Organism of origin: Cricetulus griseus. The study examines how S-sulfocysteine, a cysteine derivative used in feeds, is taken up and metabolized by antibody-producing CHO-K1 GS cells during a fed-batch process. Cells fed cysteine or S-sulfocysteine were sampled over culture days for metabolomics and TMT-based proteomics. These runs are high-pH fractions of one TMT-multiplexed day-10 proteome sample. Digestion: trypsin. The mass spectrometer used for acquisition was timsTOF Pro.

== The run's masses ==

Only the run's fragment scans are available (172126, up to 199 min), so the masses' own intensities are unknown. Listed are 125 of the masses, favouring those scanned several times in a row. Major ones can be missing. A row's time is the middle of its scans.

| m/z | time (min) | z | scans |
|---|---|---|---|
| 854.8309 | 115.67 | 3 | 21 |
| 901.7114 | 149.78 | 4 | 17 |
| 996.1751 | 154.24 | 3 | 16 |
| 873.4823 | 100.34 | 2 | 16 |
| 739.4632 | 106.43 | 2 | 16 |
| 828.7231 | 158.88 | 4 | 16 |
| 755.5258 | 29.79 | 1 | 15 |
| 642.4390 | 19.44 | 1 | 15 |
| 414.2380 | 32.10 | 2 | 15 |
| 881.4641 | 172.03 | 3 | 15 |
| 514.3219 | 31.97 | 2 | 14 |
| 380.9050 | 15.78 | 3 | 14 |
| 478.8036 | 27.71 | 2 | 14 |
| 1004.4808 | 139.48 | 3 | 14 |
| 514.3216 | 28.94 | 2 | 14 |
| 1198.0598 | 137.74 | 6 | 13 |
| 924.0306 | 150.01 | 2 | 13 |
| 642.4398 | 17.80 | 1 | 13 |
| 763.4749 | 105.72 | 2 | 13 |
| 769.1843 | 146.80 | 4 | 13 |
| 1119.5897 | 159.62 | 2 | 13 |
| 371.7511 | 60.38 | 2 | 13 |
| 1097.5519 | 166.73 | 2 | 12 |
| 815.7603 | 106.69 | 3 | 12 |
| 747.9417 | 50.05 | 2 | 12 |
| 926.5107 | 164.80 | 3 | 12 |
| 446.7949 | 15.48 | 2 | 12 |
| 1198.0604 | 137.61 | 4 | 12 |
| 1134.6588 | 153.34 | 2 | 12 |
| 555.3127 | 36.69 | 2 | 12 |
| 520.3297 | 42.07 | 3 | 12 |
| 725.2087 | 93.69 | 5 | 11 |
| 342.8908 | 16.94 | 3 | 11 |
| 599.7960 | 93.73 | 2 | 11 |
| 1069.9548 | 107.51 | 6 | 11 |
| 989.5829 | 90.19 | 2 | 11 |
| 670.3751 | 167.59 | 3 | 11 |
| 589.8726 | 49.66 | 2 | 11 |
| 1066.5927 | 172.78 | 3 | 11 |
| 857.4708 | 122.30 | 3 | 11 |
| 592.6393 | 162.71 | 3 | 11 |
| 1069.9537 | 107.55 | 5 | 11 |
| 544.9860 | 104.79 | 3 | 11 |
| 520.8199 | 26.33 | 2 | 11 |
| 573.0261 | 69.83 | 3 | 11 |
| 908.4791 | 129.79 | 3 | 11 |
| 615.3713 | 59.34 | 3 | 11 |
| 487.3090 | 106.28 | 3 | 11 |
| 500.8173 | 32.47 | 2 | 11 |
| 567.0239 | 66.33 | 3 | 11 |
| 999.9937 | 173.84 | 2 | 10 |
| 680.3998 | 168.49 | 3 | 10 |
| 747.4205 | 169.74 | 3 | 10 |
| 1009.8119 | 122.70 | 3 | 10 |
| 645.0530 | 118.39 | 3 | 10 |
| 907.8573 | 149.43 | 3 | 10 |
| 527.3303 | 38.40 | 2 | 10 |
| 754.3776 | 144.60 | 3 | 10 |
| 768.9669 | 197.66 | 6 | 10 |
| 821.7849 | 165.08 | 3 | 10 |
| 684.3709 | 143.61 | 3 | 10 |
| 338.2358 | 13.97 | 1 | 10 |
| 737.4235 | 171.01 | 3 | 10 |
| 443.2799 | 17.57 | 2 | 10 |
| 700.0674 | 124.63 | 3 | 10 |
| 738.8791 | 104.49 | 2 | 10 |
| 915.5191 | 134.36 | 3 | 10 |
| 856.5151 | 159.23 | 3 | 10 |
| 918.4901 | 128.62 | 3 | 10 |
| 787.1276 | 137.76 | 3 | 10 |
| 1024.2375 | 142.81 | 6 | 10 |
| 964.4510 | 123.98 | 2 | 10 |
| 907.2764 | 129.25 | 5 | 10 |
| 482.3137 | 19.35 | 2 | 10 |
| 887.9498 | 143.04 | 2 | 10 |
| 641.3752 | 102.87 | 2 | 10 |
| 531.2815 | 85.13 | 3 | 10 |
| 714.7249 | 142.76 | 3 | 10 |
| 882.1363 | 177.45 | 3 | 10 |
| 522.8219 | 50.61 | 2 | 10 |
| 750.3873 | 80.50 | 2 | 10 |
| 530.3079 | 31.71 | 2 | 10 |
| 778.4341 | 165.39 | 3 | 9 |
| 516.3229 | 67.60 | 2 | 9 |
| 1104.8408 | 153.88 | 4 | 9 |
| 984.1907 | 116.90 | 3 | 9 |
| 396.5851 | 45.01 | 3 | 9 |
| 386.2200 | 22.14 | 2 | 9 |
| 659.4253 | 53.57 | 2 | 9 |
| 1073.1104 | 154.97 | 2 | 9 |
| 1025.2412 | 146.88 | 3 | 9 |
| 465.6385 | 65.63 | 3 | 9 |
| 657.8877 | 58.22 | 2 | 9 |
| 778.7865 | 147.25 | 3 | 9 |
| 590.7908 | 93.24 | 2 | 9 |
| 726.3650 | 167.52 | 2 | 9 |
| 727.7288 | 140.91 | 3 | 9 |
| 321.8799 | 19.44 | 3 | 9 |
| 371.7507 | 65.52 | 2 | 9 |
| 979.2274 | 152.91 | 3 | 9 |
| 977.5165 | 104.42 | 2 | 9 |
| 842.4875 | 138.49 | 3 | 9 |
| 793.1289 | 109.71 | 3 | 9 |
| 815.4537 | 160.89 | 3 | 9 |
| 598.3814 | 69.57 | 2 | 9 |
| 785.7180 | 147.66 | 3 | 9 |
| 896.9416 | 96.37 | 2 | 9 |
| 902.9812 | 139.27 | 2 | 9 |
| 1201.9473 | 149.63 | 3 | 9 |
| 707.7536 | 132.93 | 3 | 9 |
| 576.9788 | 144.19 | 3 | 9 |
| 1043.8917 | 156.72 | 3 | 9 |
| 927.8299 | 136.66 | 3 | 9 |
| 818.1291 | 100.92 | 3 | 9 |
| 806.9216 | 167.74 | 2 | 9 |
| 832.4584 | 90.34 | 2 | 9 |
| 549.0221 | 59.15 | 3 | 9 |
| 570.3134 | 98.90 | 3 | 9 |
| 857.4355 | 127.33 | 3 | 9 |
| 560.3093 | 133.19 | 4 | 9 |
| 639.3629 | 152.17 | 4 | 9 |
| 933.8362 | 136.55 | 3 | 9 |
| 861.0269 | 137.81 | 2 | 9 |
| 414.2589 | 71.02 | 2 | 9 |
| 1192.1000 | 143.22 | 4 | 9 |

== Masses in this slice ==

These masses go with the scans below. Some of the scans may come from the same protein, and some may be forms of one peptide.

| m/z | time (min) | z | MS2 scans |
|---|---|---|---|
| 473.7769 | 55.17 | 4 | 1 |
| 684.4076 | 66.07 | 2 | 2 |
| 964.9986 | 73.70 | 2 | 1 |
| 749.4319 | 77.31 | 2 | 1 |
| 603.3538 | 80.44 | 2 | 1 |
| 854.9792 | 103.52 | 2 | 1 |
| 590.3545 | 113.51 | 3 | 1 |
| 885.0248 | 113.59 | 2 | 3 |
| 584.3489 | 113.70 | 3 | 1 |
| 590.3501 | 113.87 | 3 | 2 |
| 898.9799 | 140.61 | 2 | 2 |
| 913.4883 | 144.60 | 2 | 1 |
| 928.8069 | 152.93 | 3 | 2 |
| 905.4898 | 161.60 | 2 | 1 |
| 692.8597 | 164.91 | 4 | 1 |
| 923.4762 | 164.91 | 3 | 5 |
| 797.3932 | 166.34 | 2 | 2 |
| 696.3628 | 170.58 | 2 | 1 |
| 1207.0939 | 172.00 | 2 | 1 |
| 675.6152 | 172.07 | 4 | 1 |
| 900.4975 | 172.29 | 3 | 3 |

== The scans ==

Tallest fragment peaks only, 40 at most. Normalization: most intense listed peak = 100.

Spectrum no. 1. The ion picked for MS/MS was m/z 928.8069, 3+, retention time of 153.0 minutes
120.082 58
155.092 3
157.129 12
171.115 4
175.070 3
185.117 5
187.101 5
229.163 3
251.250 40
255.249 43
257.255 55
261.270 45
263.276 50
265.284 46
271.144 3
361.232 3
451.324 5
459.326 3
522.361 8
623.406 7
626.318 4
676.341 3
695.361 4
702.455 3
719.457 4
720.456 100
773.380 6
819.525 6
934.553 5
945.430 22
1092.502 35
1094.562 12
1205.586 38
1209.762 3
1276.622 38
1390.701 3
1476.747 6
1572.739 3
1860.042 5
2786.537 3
Plausible peptides:
1) [+304.2071]-M[+15.9949]SSFGDFIALSDVC[+57.0215]DVPTAK[+304.2071] | 99%
From: Bifunctional purine biosynthesis protein ATIC (Atic, G3I1V4)
Explained peaks: F immonium at 120.082; internal SS at 175.070; y1+ at 451.324; y2+ at 522.361; y3+ at 623.406; b3+ at 626.318; y4-H2O+ at 702.455; y4+ at 720.456; b4+ at 773.380; y5+ at 819.525; y6+ at 934.553; b6+ at 945.430; b7+ at 1092.502; b8+ at 1205.586; b9+ at 1276.622; b11+ at 1476.747

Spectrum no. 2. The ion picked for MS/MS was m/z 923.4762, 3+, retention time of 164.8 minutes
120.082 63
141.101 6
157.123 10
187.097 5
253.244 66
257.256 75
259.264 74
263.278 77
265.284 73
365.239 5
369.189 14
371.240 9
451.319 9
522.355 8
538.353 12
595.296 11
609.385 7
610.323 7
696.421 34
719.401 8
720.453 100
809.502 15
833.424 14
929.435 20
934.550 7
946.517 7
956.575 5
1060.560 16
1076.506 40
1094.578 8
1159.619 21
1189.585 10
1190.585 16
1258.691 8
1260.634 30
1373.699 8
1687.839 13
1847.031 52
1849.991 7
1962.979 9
Against scan 1, this peptide measures about 15.99 Da lighter. The peaks in common include that scan's y1+, y2+, y4+ and y6+. Shifted by that mass: that scan's b3+ to 610.323, b6+ to 929.435, b7+ to 1076.506, b8+ to 1189.585, b9+ to 1260.634.
Plausible peptides:
1) [+304.2071]-MSSFGDFIALSDVC[+57.0215]DVPTAK[+304.2071] | 99%
From: Bifunctional purine biosynthesis protein ATIC (Atic, G3I1V4)
Explained peaks: F immonium at 120.082; y1+ at 451.319; y2+ at 522.355; b3+ at 610.323; y4+ at 720.453; b6+ at 929.435; y6+ at 934.550; b7+ at 1076.506; y7+ at 1094.578; b8+ at 1189.585; b9+ at 1260.634; b10+ at 1373.699

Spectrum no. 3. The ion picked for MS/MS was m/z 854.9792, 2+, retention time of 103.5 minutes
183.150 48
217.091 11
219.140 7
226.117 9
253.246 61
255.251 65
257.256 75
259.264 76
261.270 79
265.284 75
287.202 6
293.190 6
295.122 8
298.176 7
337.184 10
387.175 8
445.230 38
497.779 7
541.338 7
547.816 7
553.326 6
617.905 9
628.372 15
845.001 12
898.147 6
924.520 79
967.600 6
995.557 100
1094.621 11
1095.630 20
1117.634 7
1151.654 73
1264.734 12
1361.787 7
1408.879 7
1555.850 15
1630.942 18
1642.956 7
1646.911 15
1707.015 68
Plausible peptides:
1) [+304.2071]-HVSPAGAAVGIPLSE | 99%
From: Bifunctional purine biosynthesis protein ATIC (Atic, G3I1V4)
Explained peaks: internal PAG at 226.117; internal PLS at 298.176; y4+ at 445.230; b2+ at 541.338; b9++ at 547.816; b3+ at 628.372; b7+ at 924.520; b8+ at 995.557; b9+ at 1094.621; b10+ at 1151.654; b11+ at 1264.734; b12+ at 1361.787

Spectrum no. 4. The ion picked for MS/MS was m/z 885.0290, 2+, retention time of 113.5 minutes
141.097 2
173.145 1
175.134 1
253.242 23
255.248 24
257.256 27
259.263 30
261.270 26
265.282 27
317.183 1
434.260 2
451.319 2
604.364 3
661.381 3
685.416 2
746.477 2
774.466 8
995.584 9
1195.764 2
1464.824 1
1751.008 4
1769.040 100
Plausible peptides:
1) [+304.2071]-EAVGIPAAASFK[+304.2071] | 90%
From: Bifunctional purine biosynthesis protein ATIC (Atic, G3I1V4)
Explained peaks: b1+ at 434.260; y1+ at 451.319; b3+ at 604.364; b4+ at 661.381; y3+ at 685.416; a5+ at 746.477; b5+ at 774.466; y7+ at 995.584; precursor+ at 1769.040

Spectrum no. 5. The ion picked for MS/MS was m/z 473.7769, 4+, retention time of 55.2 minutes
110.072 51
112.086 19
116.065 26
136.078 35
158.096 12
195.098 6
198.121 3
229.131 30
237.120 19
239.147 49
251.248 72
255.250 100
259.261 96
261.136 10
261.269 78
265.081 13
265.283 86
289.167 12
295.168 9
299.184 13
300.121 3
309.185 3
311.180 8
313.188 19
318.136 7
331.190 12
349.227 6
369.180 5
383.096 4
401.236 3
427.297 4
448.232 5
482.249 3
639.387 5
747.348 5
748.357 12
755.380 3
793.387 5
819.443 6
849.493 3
Plausible peptides: no peptide assigned

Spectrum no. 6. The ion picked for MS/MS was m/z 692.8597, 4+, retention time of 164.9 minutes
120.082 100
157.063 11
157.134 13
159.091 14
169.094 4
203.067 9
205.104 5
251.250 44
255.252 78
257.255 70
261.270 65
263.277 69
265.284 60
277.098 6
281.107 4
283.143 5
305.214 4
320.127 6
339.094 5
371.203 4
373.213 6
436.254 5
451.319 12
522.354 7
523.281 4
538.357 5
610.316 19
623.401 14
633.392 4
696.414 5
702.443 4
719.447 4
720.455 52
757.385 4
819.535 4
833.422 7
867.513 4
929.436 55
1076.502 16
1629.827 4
The same neutral mass as scan 2, at another charge and at about the same time. The peaks in common include scan 2's b3+, b6+, b7+, y1+, y2+ and y4+.
Plausible peptides:
1) [+304.2071]-MSSFGDFIALSDVC[+57.0215]DVPTAK[+304.2071] | 99%
From: Bifunctional purine biosynthesis protein ATIC (Atic, G3I1V4)
Explained peaks: F immonium at 120.082; cleaved tag at 305.214; b1+ at 436.254; y1+ at 451.319; y2+ at 522.354; b2+ at 523.281; b3+ at 610.316; y3+ at 623.401; y4-H2O+ at 702.443; y4+ at 720.455; b4+ at 757.385; b6+ at 929.436; b7+ at 1076.502

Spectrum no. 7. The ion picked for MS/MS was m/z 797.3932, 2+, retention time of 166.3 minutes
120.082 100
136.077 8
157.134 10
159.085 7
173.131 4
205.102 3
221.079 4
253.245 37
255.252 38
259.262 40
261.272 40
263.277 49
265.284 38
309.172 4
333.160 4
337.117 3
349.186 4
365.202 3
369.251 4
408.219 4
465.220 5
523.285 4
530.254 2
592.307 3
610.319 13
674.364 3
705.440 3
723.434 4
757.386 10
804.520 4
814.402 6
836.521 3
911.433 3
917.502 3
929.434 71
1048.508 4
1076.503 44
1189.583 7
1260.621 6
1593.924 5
Against scan 2, the neutral mass is about 1174.63 Da lighter. Recurring here: that scan's b3+, b6+, b7+, b8+ and b9+.
Plausible peptides:
1) [+304.2071]-MSSFGDFIALSD | 99%
From: Bifunctional purine biosynthesis protein ATIC (Atic, G3I1V4)
Explained peaks: F immonium at 120.082; y2+ at 221.079; b2+ at 523.285; b3-H2O+ at 592.307; b3+ at 610.319; b4+ at 757.386; b5+ at 814.402; b6-H2O+ at 911.433; b6+ at 929.434; a7+ at 1048.508; b7+ at 1076.503; b8+ at 1189.583; b9+ at 1260.621

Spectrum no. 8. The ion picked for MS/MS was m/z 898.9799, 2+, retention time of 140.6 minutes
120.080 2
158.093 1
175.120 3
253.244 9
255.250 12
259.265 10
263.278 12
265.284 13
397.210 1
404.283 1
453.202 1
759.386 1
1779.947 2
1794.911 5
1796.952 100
Plausible peptides:
1) [+304.2071]-VSELTGFPEMLGGR | 60%
From: Bifunctional purine biosynthesis protein ATIC (Atic, G3I1V4), if the peptide is right
Explained peaks: F immonium at 120.080; y1-NH3+ at 158.093; y1+ at 175.120; b1+ at 404.283; y7+ at 759.386; precursor+ at 1796.952

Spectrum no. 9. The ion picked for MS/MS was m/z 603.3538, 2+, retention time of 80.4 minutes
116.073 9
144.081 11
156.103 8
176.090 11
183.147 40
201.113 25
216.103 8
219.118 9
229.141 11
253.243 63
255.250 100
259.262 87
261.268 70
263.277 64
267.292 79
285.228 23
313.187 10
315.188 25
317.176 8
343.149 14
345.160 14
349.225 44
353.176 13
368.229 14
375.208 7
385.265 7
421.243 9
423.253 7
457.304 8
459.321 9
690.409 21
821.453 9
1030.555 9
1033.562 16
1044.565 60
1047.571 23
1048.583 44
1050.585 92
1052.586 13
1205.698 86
Plausible peptides:
1) [+304.2071]-GISQMPLR | 90%
From: Bifunctional purine biosynthesis protein ATIC (Atic, G3I1V4)
Explained peaks: y3-NH3+ at 368.229; b2-H2O+ at 457.304; b4+ at 690.409; b5+ at 821.453; precursor+ at 1205.698

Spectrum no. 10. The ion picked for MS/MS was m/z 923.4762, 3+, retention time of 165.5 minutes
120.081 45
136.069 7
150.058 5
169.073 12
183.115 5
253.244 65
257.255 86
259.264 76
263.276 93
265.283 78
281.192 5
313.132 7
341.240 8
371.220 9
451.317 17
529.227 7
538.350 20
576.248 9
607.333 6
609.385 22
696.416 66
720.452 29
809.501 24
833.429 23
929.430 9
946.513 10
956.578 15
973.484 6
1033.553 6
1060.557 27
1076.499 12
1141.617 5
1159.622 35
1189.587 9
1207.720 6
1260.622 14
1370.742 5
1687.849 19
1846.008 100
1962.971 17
The same precursor as scan 2. The peaks in common include that scan's b6+, b7+, b8+, b9+, y1+ and y4+.
Plausible peptides:
1) [+304.2071]-MSSFGDFIALSDVC[+57.0215]DVPTAK[+304.2071] | 90%
From: Bifunctional purine biosynthesis protein ATIC (Atic, G3I1V4)
Explained peaks: F immonium at 120.081; y1+ at 451.317; y4+ at 720.452; b6+ at 929.430; b7+ at 1076.499; b8+ at 1189.587; b9+ at 1260.622

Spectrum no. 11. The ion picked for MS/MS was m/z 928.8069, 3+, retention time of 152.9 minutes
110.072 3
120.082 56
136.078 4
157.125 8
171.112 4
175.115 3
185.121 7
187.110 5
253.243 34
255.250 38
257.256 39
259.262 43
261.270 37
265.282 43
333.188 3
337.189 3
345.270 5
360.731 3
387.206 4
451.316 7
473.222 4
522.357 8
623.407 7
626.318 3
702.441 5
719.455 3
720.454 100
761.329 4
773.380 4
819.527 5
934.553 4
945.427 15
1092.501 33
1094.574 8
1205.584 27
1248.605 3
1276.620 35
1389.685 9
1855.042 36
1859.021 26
Same precursor as scan 1 and at about the same time. Recurring here: that scan's b8+, b9+, y1+, y2+, y3+, y4+, y5+ and y6+.
Plausible peptides:
1) [+304.2071]-M[+15.9949]SSFGDFIALSDVC[+57.0215]DVPTAK[+304.2071] | 99%
From: Bifunctional purine biosynthesis protein ATIC (Atic, G3I1V4)
Explained peaks: F immonium at 120.082; y4++ at 360.731; y1+ at 451.316; y2+ at 522.357; y3+ at 623.407; b3+ at 626.318; y4-H2O+ at 702.441; y4+ at 720.454; b4+ at 773.380; y5+ at 819.527; y6+ at 934.553; b6+ at 945.427; b7+ at 1092.501; y7+ at 1094.574; b8+ at 1205.584; b9+ at 1276.620; b10+ at 1389.685

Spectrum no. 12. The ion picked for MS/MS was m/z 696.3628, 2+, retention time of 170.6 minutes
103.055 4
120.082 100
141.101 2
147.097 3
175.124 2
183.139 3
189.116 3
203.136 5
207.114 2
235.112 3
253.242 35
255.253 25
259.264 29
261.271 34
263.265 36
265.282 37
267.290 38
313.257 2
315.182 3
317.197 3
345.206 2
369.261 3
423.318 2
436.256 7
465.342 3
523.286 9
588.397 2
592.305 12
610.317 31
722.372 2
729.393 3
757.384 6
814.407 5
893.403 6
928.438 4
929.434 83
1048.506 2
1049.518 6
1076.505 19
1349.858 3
Relative to scan 7, the neutral mass is about 202.06 Da lighter. The peaks in common include scan 7's b2+, b3+, b4+, b5+, b6+ and b7+.
Plausible peptides:
1) [+304.2071]-MSSFGDFIAL | 99%
From: Bifunctional purine biosynthesis protein ATIC (Atic, G3I1V4)
Explained peaks: F immonium at 120.082; y2+ at 203.136; b1+ at 436.256; b2+ at 523.286; b3-H2O+ at 592.305; b3+ at 610.317; a4+ at 729.393; b4+ at 757.384; b5+ at 814.407; b6+ at 929.434; a7+ at 1048.506; b7+ at 1076.505

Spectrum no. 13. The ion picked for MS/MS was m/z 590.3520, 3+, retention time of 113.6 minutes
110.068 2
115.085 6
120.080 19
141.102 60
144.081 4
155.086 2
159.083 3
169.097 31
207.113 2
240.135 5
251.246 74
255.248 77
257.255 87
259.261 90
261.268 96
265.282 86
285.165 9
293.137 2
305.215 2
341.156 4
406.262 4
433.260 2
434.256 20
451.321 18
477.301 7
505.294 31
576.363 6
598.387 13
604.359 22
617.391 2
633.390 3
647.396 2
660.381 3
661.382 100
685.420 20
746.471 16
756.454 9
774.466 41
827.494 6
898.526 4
Same neutral mass as scan 4, at another charge and at about the same time. The peaks in common include that scan's b1+, b3+, b4+, b5+, y1+ and y3+.
Plausible peptides:
1) [+304.2071]-EAVGIPAAASFK[+304.2071] | 99%
From: Bifunctional purine biosynthesis protein ATIC (Atic, G3I1V4)
Explained peaks: F immonium at 120.080; internal PAA at 240.135; cleaved tag at 305.215; a1+ at 406.262; b1+ at 434.256; y1+ at 451.321; a2+ at 477.301; b2+ at 505.294; a3+ at 576.363; y2+ at 598.387; b3+ at 604.359; a4+ at 633.390; b4+ at 661.382; y3+ at 685.420; a5+ at 746.471; y4+ at 756.454; b5+ at 774.466; y5+ at 827.494; y6+ at 898.526

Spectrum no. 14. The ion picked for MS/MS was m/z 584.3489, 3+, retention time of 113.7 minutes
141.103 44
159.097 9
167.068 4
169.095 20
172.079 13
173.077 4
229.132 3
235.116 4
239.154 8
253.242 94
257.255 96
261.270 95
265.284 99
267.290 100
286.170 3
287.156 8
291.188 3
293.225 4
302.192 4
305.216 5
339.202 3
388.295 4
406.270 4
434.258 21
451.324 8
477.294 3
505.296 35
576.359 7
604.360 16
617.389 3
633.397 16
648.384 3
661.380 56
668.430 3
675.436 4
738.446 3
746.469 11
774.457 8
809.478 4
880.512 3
Compared with scan 13, the neutral mass is about 18.01 Da lighter. Recurring here: that scan's b1+, b2+, b3+, b4+, b5+ and y1+. Shifted by that mass: scan 13's y4+ to 738.446, y5+ to 809.478, y6+ to 880.512.
Plausible peptides:
1) [+304.2071]-EAVGIPAAAS[-18.0106]FK[+304.2071] | 85%
From: Bifunctional purine biosynthesis protein ATIC (Atic, G3I1V4)
Explained peaks: y2-NH3++ at 291.188; internal GIPA at 339.202; a1+ at 406.270; b1+ at 434.258; y1+ at 451.324; a2+ at 477.294; b2+ at 505.296; a3+ at 576.359; b3+ at 604.360; b4+ at 661.380; y4+ at 738.446; a5+ at 746.469; b5+ at 774.457; y5+ at 809.478; y6+ at 880.512

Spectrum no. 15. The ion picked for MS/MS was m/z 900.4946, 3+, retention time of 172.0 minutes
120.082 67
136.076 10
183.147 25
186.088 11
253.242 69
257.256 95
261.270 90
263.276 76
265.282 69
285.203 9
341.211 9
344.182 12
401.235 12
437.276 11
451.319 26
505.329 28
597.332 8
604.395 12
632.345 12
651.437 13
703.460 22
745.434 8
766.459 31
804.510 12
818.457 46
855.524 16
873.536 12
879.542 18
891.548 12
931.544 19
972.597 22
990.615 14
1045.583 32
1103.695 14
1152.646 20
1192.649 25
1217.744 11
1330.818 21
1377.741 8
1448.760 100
Plausible peptides:
1) [+304.2071]-TVPTDINFANAVSDALDSLK[+304.2071] | 99%
From: Glycerophosphocholine cholinephosphodiesterase ENPP6 (Enpp6, A0A8C2M2L0)
Explained peaks: F immonium at 120.082; y1+ at 451.319; b2+ at 505.329; y3+ at 651.437; y4+ at 766.459; b5+ at 818.457; y5+ at 879.542; b6+ at 931.544; b7+ at 1045.583; y8+ at 1152.646; b8+ at 1192.649; b10+ at 1377.741; b11+ at 1448.760

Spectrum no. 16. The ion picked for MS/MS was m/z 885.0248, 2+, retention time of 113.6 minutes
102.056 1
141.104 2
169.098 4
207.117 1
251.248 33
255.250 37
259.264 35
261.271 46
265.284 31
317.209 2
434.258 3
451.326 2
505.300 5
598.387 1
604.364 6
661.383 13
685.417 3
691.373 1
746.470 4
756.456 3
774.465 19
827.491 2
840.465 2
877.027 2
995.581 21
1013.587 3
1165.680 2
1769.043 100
Same neutral mass as scan 13, at another charge and at about the same time. The peaks in common include that scan's b3+, b4+, b5+, y1+, y2+, y3+, y4+ and y5+.
Plausible peptides:
1) [+304.2071]-EAVGIPAAASFK[+304.2071] | 99%
From: Bifunctional purine biosynthesis protein ATIC (Atic, G3I1V4)
Explained peaks: E immonium at 102.056; b1+ at 434.258; y1+ at 451.326; b2+ at 505.300; y2+ at 598.387; b3+ at 604.364; b4+ at 661.383; y3+ at 685.417; a5+ at 746.470; y4+ at 756.456; b5+ at 774.465; y5+ at 827.491; y7+ at 995.581; b8+ at 1013.587; y9+ at 1165.680; precursor+ at 1769.043

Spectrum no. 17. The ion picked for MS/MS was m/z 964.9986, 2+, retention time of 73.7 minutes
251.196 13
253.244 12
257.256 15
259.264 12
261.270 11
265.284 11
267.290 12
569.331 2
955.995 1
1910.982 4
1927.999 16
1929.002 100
Plausible peptides:
1) [+304.2071]-YTQSNSVC[+57.0215]YAK[+304.2071] | 60%
From: Bifunctional purine biosynthesis protein ATIC (Atic, G3I1V4), if the peptide is right
Explained peaks: b2+ at 569.331; precursor-H2O++ at 955.995; precursor+ at 1929.002

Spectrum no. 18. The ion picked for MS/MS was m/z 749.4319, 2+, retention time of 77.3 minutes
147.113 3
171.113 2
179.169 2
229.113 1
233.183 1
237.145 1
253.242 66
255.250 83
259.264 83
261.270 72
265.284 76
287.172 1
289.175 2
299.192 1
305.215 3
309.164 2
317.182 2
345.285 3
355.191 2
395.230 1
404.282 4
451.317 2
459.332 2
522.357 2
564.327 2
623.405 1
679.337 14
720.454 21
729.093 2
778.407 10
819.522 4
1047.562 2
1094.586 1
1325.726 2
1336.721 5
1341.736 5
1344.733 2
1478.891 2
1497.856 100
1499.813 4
Relative to scan 2, the neutral mass is about 1270.56 Da lighter. Shared peaks include that scan's y1+, y2+, y4+ and y7+.
Plausible peptides:
1) [+304.2071]-VC[+57.0215]DVPTAK[+304.2071] | 85%
From: Bifunctional purine biosynthesis protein ATIC (Atic, G3I1V4)
Explained peaks: cleaved tag at 305.215; b1+ at 404.282; y1+ at 451.317; y2+ at 522.357; y3+ at 623.405; b3+ at 679.337; y4+ at 720.454; b4+ at 778.407; y5+ at 819.522; b7+ at 1047.562; y7+ at 1094.586; precursor+ at 1497.856

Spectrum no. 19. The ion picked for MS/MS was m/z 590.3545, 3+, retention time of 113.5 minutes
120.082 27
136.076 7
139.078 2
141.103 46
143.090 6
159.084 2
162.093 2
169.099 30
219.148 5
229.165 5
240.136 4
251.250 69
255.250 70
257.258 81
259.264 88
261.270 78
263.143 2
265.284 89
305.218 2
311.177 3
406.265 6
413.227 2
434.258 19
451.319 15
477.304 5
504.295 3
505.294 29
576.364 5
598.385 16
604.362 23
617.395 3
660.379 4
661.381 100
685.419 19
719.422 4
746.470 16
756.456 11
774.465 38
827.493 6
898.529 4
The same neutral mass as scan 4, at another charge and at about the same time. Recurring here: that scan's b1+, b3+, b4+, b5+, y1+ and y3+.
Plausible peptides:
1) [+304.2071]-EAVGIPAAASFK[+304.2071] | 99%
From: Bifunctional purine biosynthesis protein ATIC (Atic, G3I1V4)
Explained peaks: F immonium at 120.082; internal PAA at 240.136; a1+ at 406.265; b1+ at 434.258; y1+ at 451.319; b2+ at 505.294; a3+ at 576.364; y2+ at 598.385; b3+ at 604.362; b4+ at 661.381; y3+ at 685.419; a5+ at 746.470; y4+ at 756.456; b5+ at 774.465; y5+ at 827.493; y6+ at 898.529

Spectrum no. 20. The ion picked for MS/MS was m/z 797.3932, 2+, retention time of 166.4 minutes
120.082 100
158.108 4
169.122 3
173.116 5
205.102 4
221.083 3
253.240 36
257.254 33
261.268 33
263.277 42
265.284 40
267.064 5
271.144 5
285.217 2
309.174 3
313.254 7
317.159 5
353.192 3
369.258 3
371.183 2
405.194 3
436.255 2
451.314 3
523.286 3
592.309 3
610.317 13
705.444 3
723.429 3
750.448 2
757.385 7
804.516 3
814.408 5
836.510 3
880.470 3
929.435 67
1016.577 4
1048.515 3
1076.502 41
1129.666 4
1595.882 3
The same precursor as scan 7 and at about the same time. Recurring here: that scan's b2+, b3+, b4+, b5+, b6+ and b7+.
Plausible peptides:
1) [+304.2071]-MSSFGDFIALSD | 99%
From: Bifunctional purine biosynthesis protein ATIC (Atic, G3I1V4)
Explained peaks: F immonium at 120.082; y4+ at 405.194; b1+ at 436.255; b2+ at 523.286; b3-H2O+ at 592.309; b3+ at 610.317; b4+ at 757.385; b5+ at 814.408; b6+ at 929.435; b7+ at 1076.502

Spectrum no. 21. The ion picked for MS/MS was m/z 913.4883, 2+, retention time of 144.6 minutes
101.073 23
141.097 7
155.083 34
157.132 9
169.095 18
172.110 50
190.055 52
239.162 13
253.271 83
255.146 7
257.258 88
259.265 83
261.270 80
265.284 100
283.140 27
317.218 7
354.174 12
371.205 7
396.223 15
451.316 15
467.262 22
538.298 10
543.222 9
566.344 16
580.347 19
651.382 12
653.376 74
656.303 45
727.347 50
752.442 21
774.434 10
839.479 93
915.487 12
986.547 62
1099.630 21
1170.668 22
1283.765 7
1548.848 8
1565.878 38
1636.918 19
Plausible peptides:
1) [+42.0106]-M[+15.9949]APGQLALFSVSDK[+304.2071] | 99%
From: Bifunctional purine biosynthesis protein ATIC (Atic, G3I1V4)
Explained peaks: internal PG at 155.083; internal AP at 169.095; b1+ at 190.055; internal PGQ at 283.140; internal APGQ at 354.174; internal PGQL at 396.223; y1+ at 451.316; internal PGQLA at 467.262; b5+ at 543.222; y2+ at 566.344; internal PGQLAL at 580.347; y3+ at 653.376; b6+ at 656.303; b7+ at 727.347; y4+ at 752.442; y12-H2O++ at 774.434; y5+ at 839.479; y6+ at 986.547; y7+ at 1099.630; y8+ at 1170.668; y9+ at 1283.765; y12-NH3+ at 1548.848; y12+ at 1565.878; y13+ at 1636.918

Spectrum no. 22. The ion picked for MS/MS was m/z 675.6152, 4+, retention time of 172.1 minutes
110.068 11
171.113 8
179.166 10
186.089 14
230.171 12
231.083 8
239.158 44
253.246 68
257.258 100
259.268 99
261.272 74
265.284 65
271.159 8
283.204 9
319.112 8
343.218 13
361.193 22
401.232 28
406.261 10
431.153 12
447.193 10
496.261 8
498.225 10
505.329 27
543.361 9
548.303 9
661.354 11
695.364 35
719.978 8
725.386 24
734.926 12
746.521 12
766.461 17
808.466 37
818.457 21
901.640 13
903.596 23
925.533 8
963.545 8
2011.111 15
Same neutral mass as scan 15, in a different charge state and at about the same time. Shared peaks include that scan's b2+, b5+ and y4+.
Plausible peptides:
1) [+304.2071]-TVPTDINFANAVSDALDSLK[+304.2071] | 60%
From: Glycerophosphocholine cholinephosphodiesterase ENPP6 (Enpp6, A0A8C2M2L0), if the peptide is right
Explained peaks: b1+ at 406.261; b2+ at 505.329; y4+ at 766.461; b5+ at 818.457

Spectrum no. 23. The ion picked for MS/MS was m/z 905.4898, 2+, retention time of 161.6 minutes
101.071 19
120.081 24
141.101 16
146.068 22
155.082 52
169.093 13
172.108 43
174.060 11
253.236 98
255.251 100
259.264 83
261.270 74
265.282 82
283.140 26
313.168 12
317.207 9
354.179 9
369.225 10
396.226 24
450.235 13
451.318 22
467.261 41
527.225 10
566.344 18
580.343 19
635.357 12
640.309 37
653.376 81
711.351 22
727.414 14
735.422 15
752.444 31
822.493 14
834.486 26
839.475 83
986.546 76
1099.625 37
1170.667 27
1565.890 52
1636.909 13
Compared with scan 21, the neutral mass is about 16.00 Da lighter. Shared peaks include scan 21's y3+, y4+, y5+, y6+, y7+, y8+, y12+ and y13+. Moved by the same mass: scan 21's b1+ to 174.060, b5+ to 527.225, b6+ to 640.309, b7+ to 711.351.
Plausible peptides:
1) [+42.0106]-MAPGQLALFSVSDK[+304.2071] | 99%
From: Bifunctional purine biosynthesis protein ATIC (Atic, G3I1V4)
Explained peaks: Q immonium at 101.071; F immonium at 120.081; internal PG at 155.082; b1+ at 174.060; internal PGQ at 283.140; y1+ at 451.318; internal PGQLA at 467.261; b5+ at 527.225; y2+ at 566.344; internal PGQLAL at 580.343; b6+ at 640.309; y3+ at 653.376; b7+ at 711.351; y4-NH3+ at 735.422; y4+ at 752.444; y5+ at 839.475; y6+ at 986.546; y7+ at 1099.625; y8+ at 1170.667; y12+ at 1565.890; y13+ at 1636.909

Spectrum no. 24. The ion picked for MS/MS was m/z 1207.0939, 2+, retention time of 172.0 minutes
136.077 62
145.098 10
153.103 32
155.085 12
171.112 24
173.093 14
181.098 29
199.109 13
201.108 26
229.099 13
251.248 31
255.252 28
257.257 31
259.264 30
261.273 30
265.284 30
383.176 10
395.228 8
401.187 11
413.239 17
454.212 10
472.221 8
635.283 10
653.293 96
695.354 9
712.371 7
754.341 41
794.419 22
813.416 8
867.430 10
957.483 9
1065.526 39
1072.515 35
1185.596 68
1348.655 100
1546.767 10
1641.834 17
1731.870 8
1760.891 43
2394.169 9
Plausible peptides:
1) [+304.2071]-VC[+57.0215]MVYDLYPTLTPMATAY | 99%
From: Bifunctional purine biosynthesis protein ATIC (Atic, G3I1V4)
Explained peaks: Y immonium at 136.077; internal AT-CO at 145.098; internal PT-CO at 171.112; internal AT at 173.093; internal PT-H2O at 181.098; internal PT at 199.109; internal PM at 229.099; internal TPMA at 401.187; internal PTLT at 413.239; internal PMATA at 472.221; y6-H2O+ at 635.283; y6+ at 653.293; b3+ at 695.354; y7+ at 754.341; b4+ at 794.419; y8+ at 867.430; b5+ at 957.483; y10+ at 1065.526; b6+ at 1072.515; b7+ at 1185.596; b8+ at 1348.655; b10+ at 1546.767; b11-H2O+ at 1641.834; b12+ at 1760.891

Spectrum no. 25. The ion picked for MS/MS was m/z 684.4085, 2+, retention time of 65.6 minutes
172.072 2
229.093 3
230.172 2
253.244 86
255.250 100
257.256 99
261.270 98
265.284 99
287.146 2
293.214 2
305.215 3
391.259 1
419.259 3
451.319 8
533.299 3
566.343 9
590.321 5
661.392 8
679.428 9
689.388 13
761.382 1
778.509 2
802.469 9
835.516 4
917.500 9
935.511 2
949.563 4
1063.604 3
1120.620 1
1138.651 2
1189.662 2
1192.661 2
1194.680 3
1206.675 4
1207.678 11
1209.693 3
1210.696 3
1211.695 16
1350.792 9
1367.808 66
Plausible peptides:
1) [+304.2071]-NNGVIDK[+304.2071] | 90%
From: Bifunctional purine biosynthesis protein ATIC (Atic, G3I1V4)
Explained peaks: cleaved tag at 305.215; a1+ at 391.259; b1+ at 419.259; y1+ at 451.319; b2+ at 533.299; y2+ at 566.343; b3+ at 590.321; a4+ at 661.392; y3+ at 679.428; b4+ at 689.388; b5+ at 802.469; y5+ at 835.516; b6+ at 917.500; y6+ at 949.563; precursor+ at 1367.808

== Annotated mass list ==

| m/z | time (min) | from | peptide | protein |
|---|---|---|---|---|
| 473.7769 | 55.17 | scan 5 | unknown | - |
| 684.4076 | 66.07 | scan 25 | [+304.2071]-NNGVIDK[+304.2071] | Atic |
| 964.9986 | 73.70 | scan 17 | [+304.2071]-YTQSNSVC[+57.0215]YAK[+304.2071] (uncertain) | Atic, if the peptide is right |
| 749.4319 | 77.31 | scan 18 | [+304.2071]-VC[+57.0215]DVPTAK[+304.2071] | Atic |
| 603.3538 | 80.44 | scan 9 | [+304.2071]-GISQMPLR | Atic |
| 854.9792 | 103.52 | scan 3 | [+304.2071]-HVSPAGAAVGIPLSE | Atic |
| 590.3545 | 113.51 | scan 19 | [+304.2071]-EAVGIPAAASFK[+304.2071] | Atic |
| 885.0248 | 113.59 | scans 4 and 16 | [+304.2071]-EAVGIPAAASFK[+304.2071] | Atic |
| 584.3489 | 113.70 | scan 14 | [+304.2071]-EAVGIPAAAS[-18.0106]FK[+304.2071] | Atic |
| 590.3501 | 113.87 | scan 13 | [+304.2071]-EAVGIPAAASFK[+304.2071] | Atic |
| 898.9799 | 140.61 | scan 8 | [+304.2071]-VSELTGFPEMLGGR (uncertain) | Atic, if the peptide is right |
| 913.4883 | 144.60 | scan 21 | [+42.0106]-M[+15.9949]APGQLALFSVSDK[+304.2071] | Atic |
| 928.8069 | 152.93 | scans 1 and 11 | [+304.2071]-M[+15.9949]SSFGDFIALSDVC[+57.0215]DVPTAK[+304.2071] | Atic |
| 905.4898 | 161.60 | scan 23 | [+42.0106]-MAPGQLALFSVSDK[+304.2071] | Atic |
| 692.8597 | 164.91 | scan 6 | [+304.2071]-MSSFGDFIALSDVC[+57.0215]DVPTAK[+304.2071] | Atic |
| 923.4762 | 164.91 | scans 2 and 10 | [+304.2071]-MSSFGDFIALSDVC[+57.0215]DVPTAK[+304.2071] | Atic |
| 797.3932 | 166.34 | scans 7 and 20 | [+304.2071]-MSSFGDFIALSD | Atic |
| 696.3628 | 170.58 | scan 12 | [+304.2071]-MSSFGDFIAL | Atic |
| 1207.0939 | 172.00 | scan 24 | [+304.2071]-VC[+57.0215]MVYDLYPTLTPMATAY | Atic |
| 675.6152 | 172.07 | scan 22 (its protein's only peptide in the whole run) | [+304.2071]-TVPTDINFANAVSDALDSLK[+304.2071] (uncertain) | Enpp6, if the peptide is right (rests on one peptide) |
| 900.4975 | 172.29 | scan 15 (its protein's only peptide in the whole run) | [+304.2071]-TVPTDINFANAVSDALDSLK[+304.2071] | Enpp6 (rests on one peptide) |

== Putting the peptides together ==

- Scans 1, 2, 3, 4, 6, 7, 9, 10, 11, 12, 13, 14, 16, 18, 19, 20, 21, 23, 24 and 25: 10 peptides of Bifunctional purine biosynthesis protein ATIC (Atic, G3I1V4). These scans cover residues 1-14, 200-207, 255-281, 286-303, 312-331 and 391-397 of its 592 residues. Scans 8 and 17 may belong here too.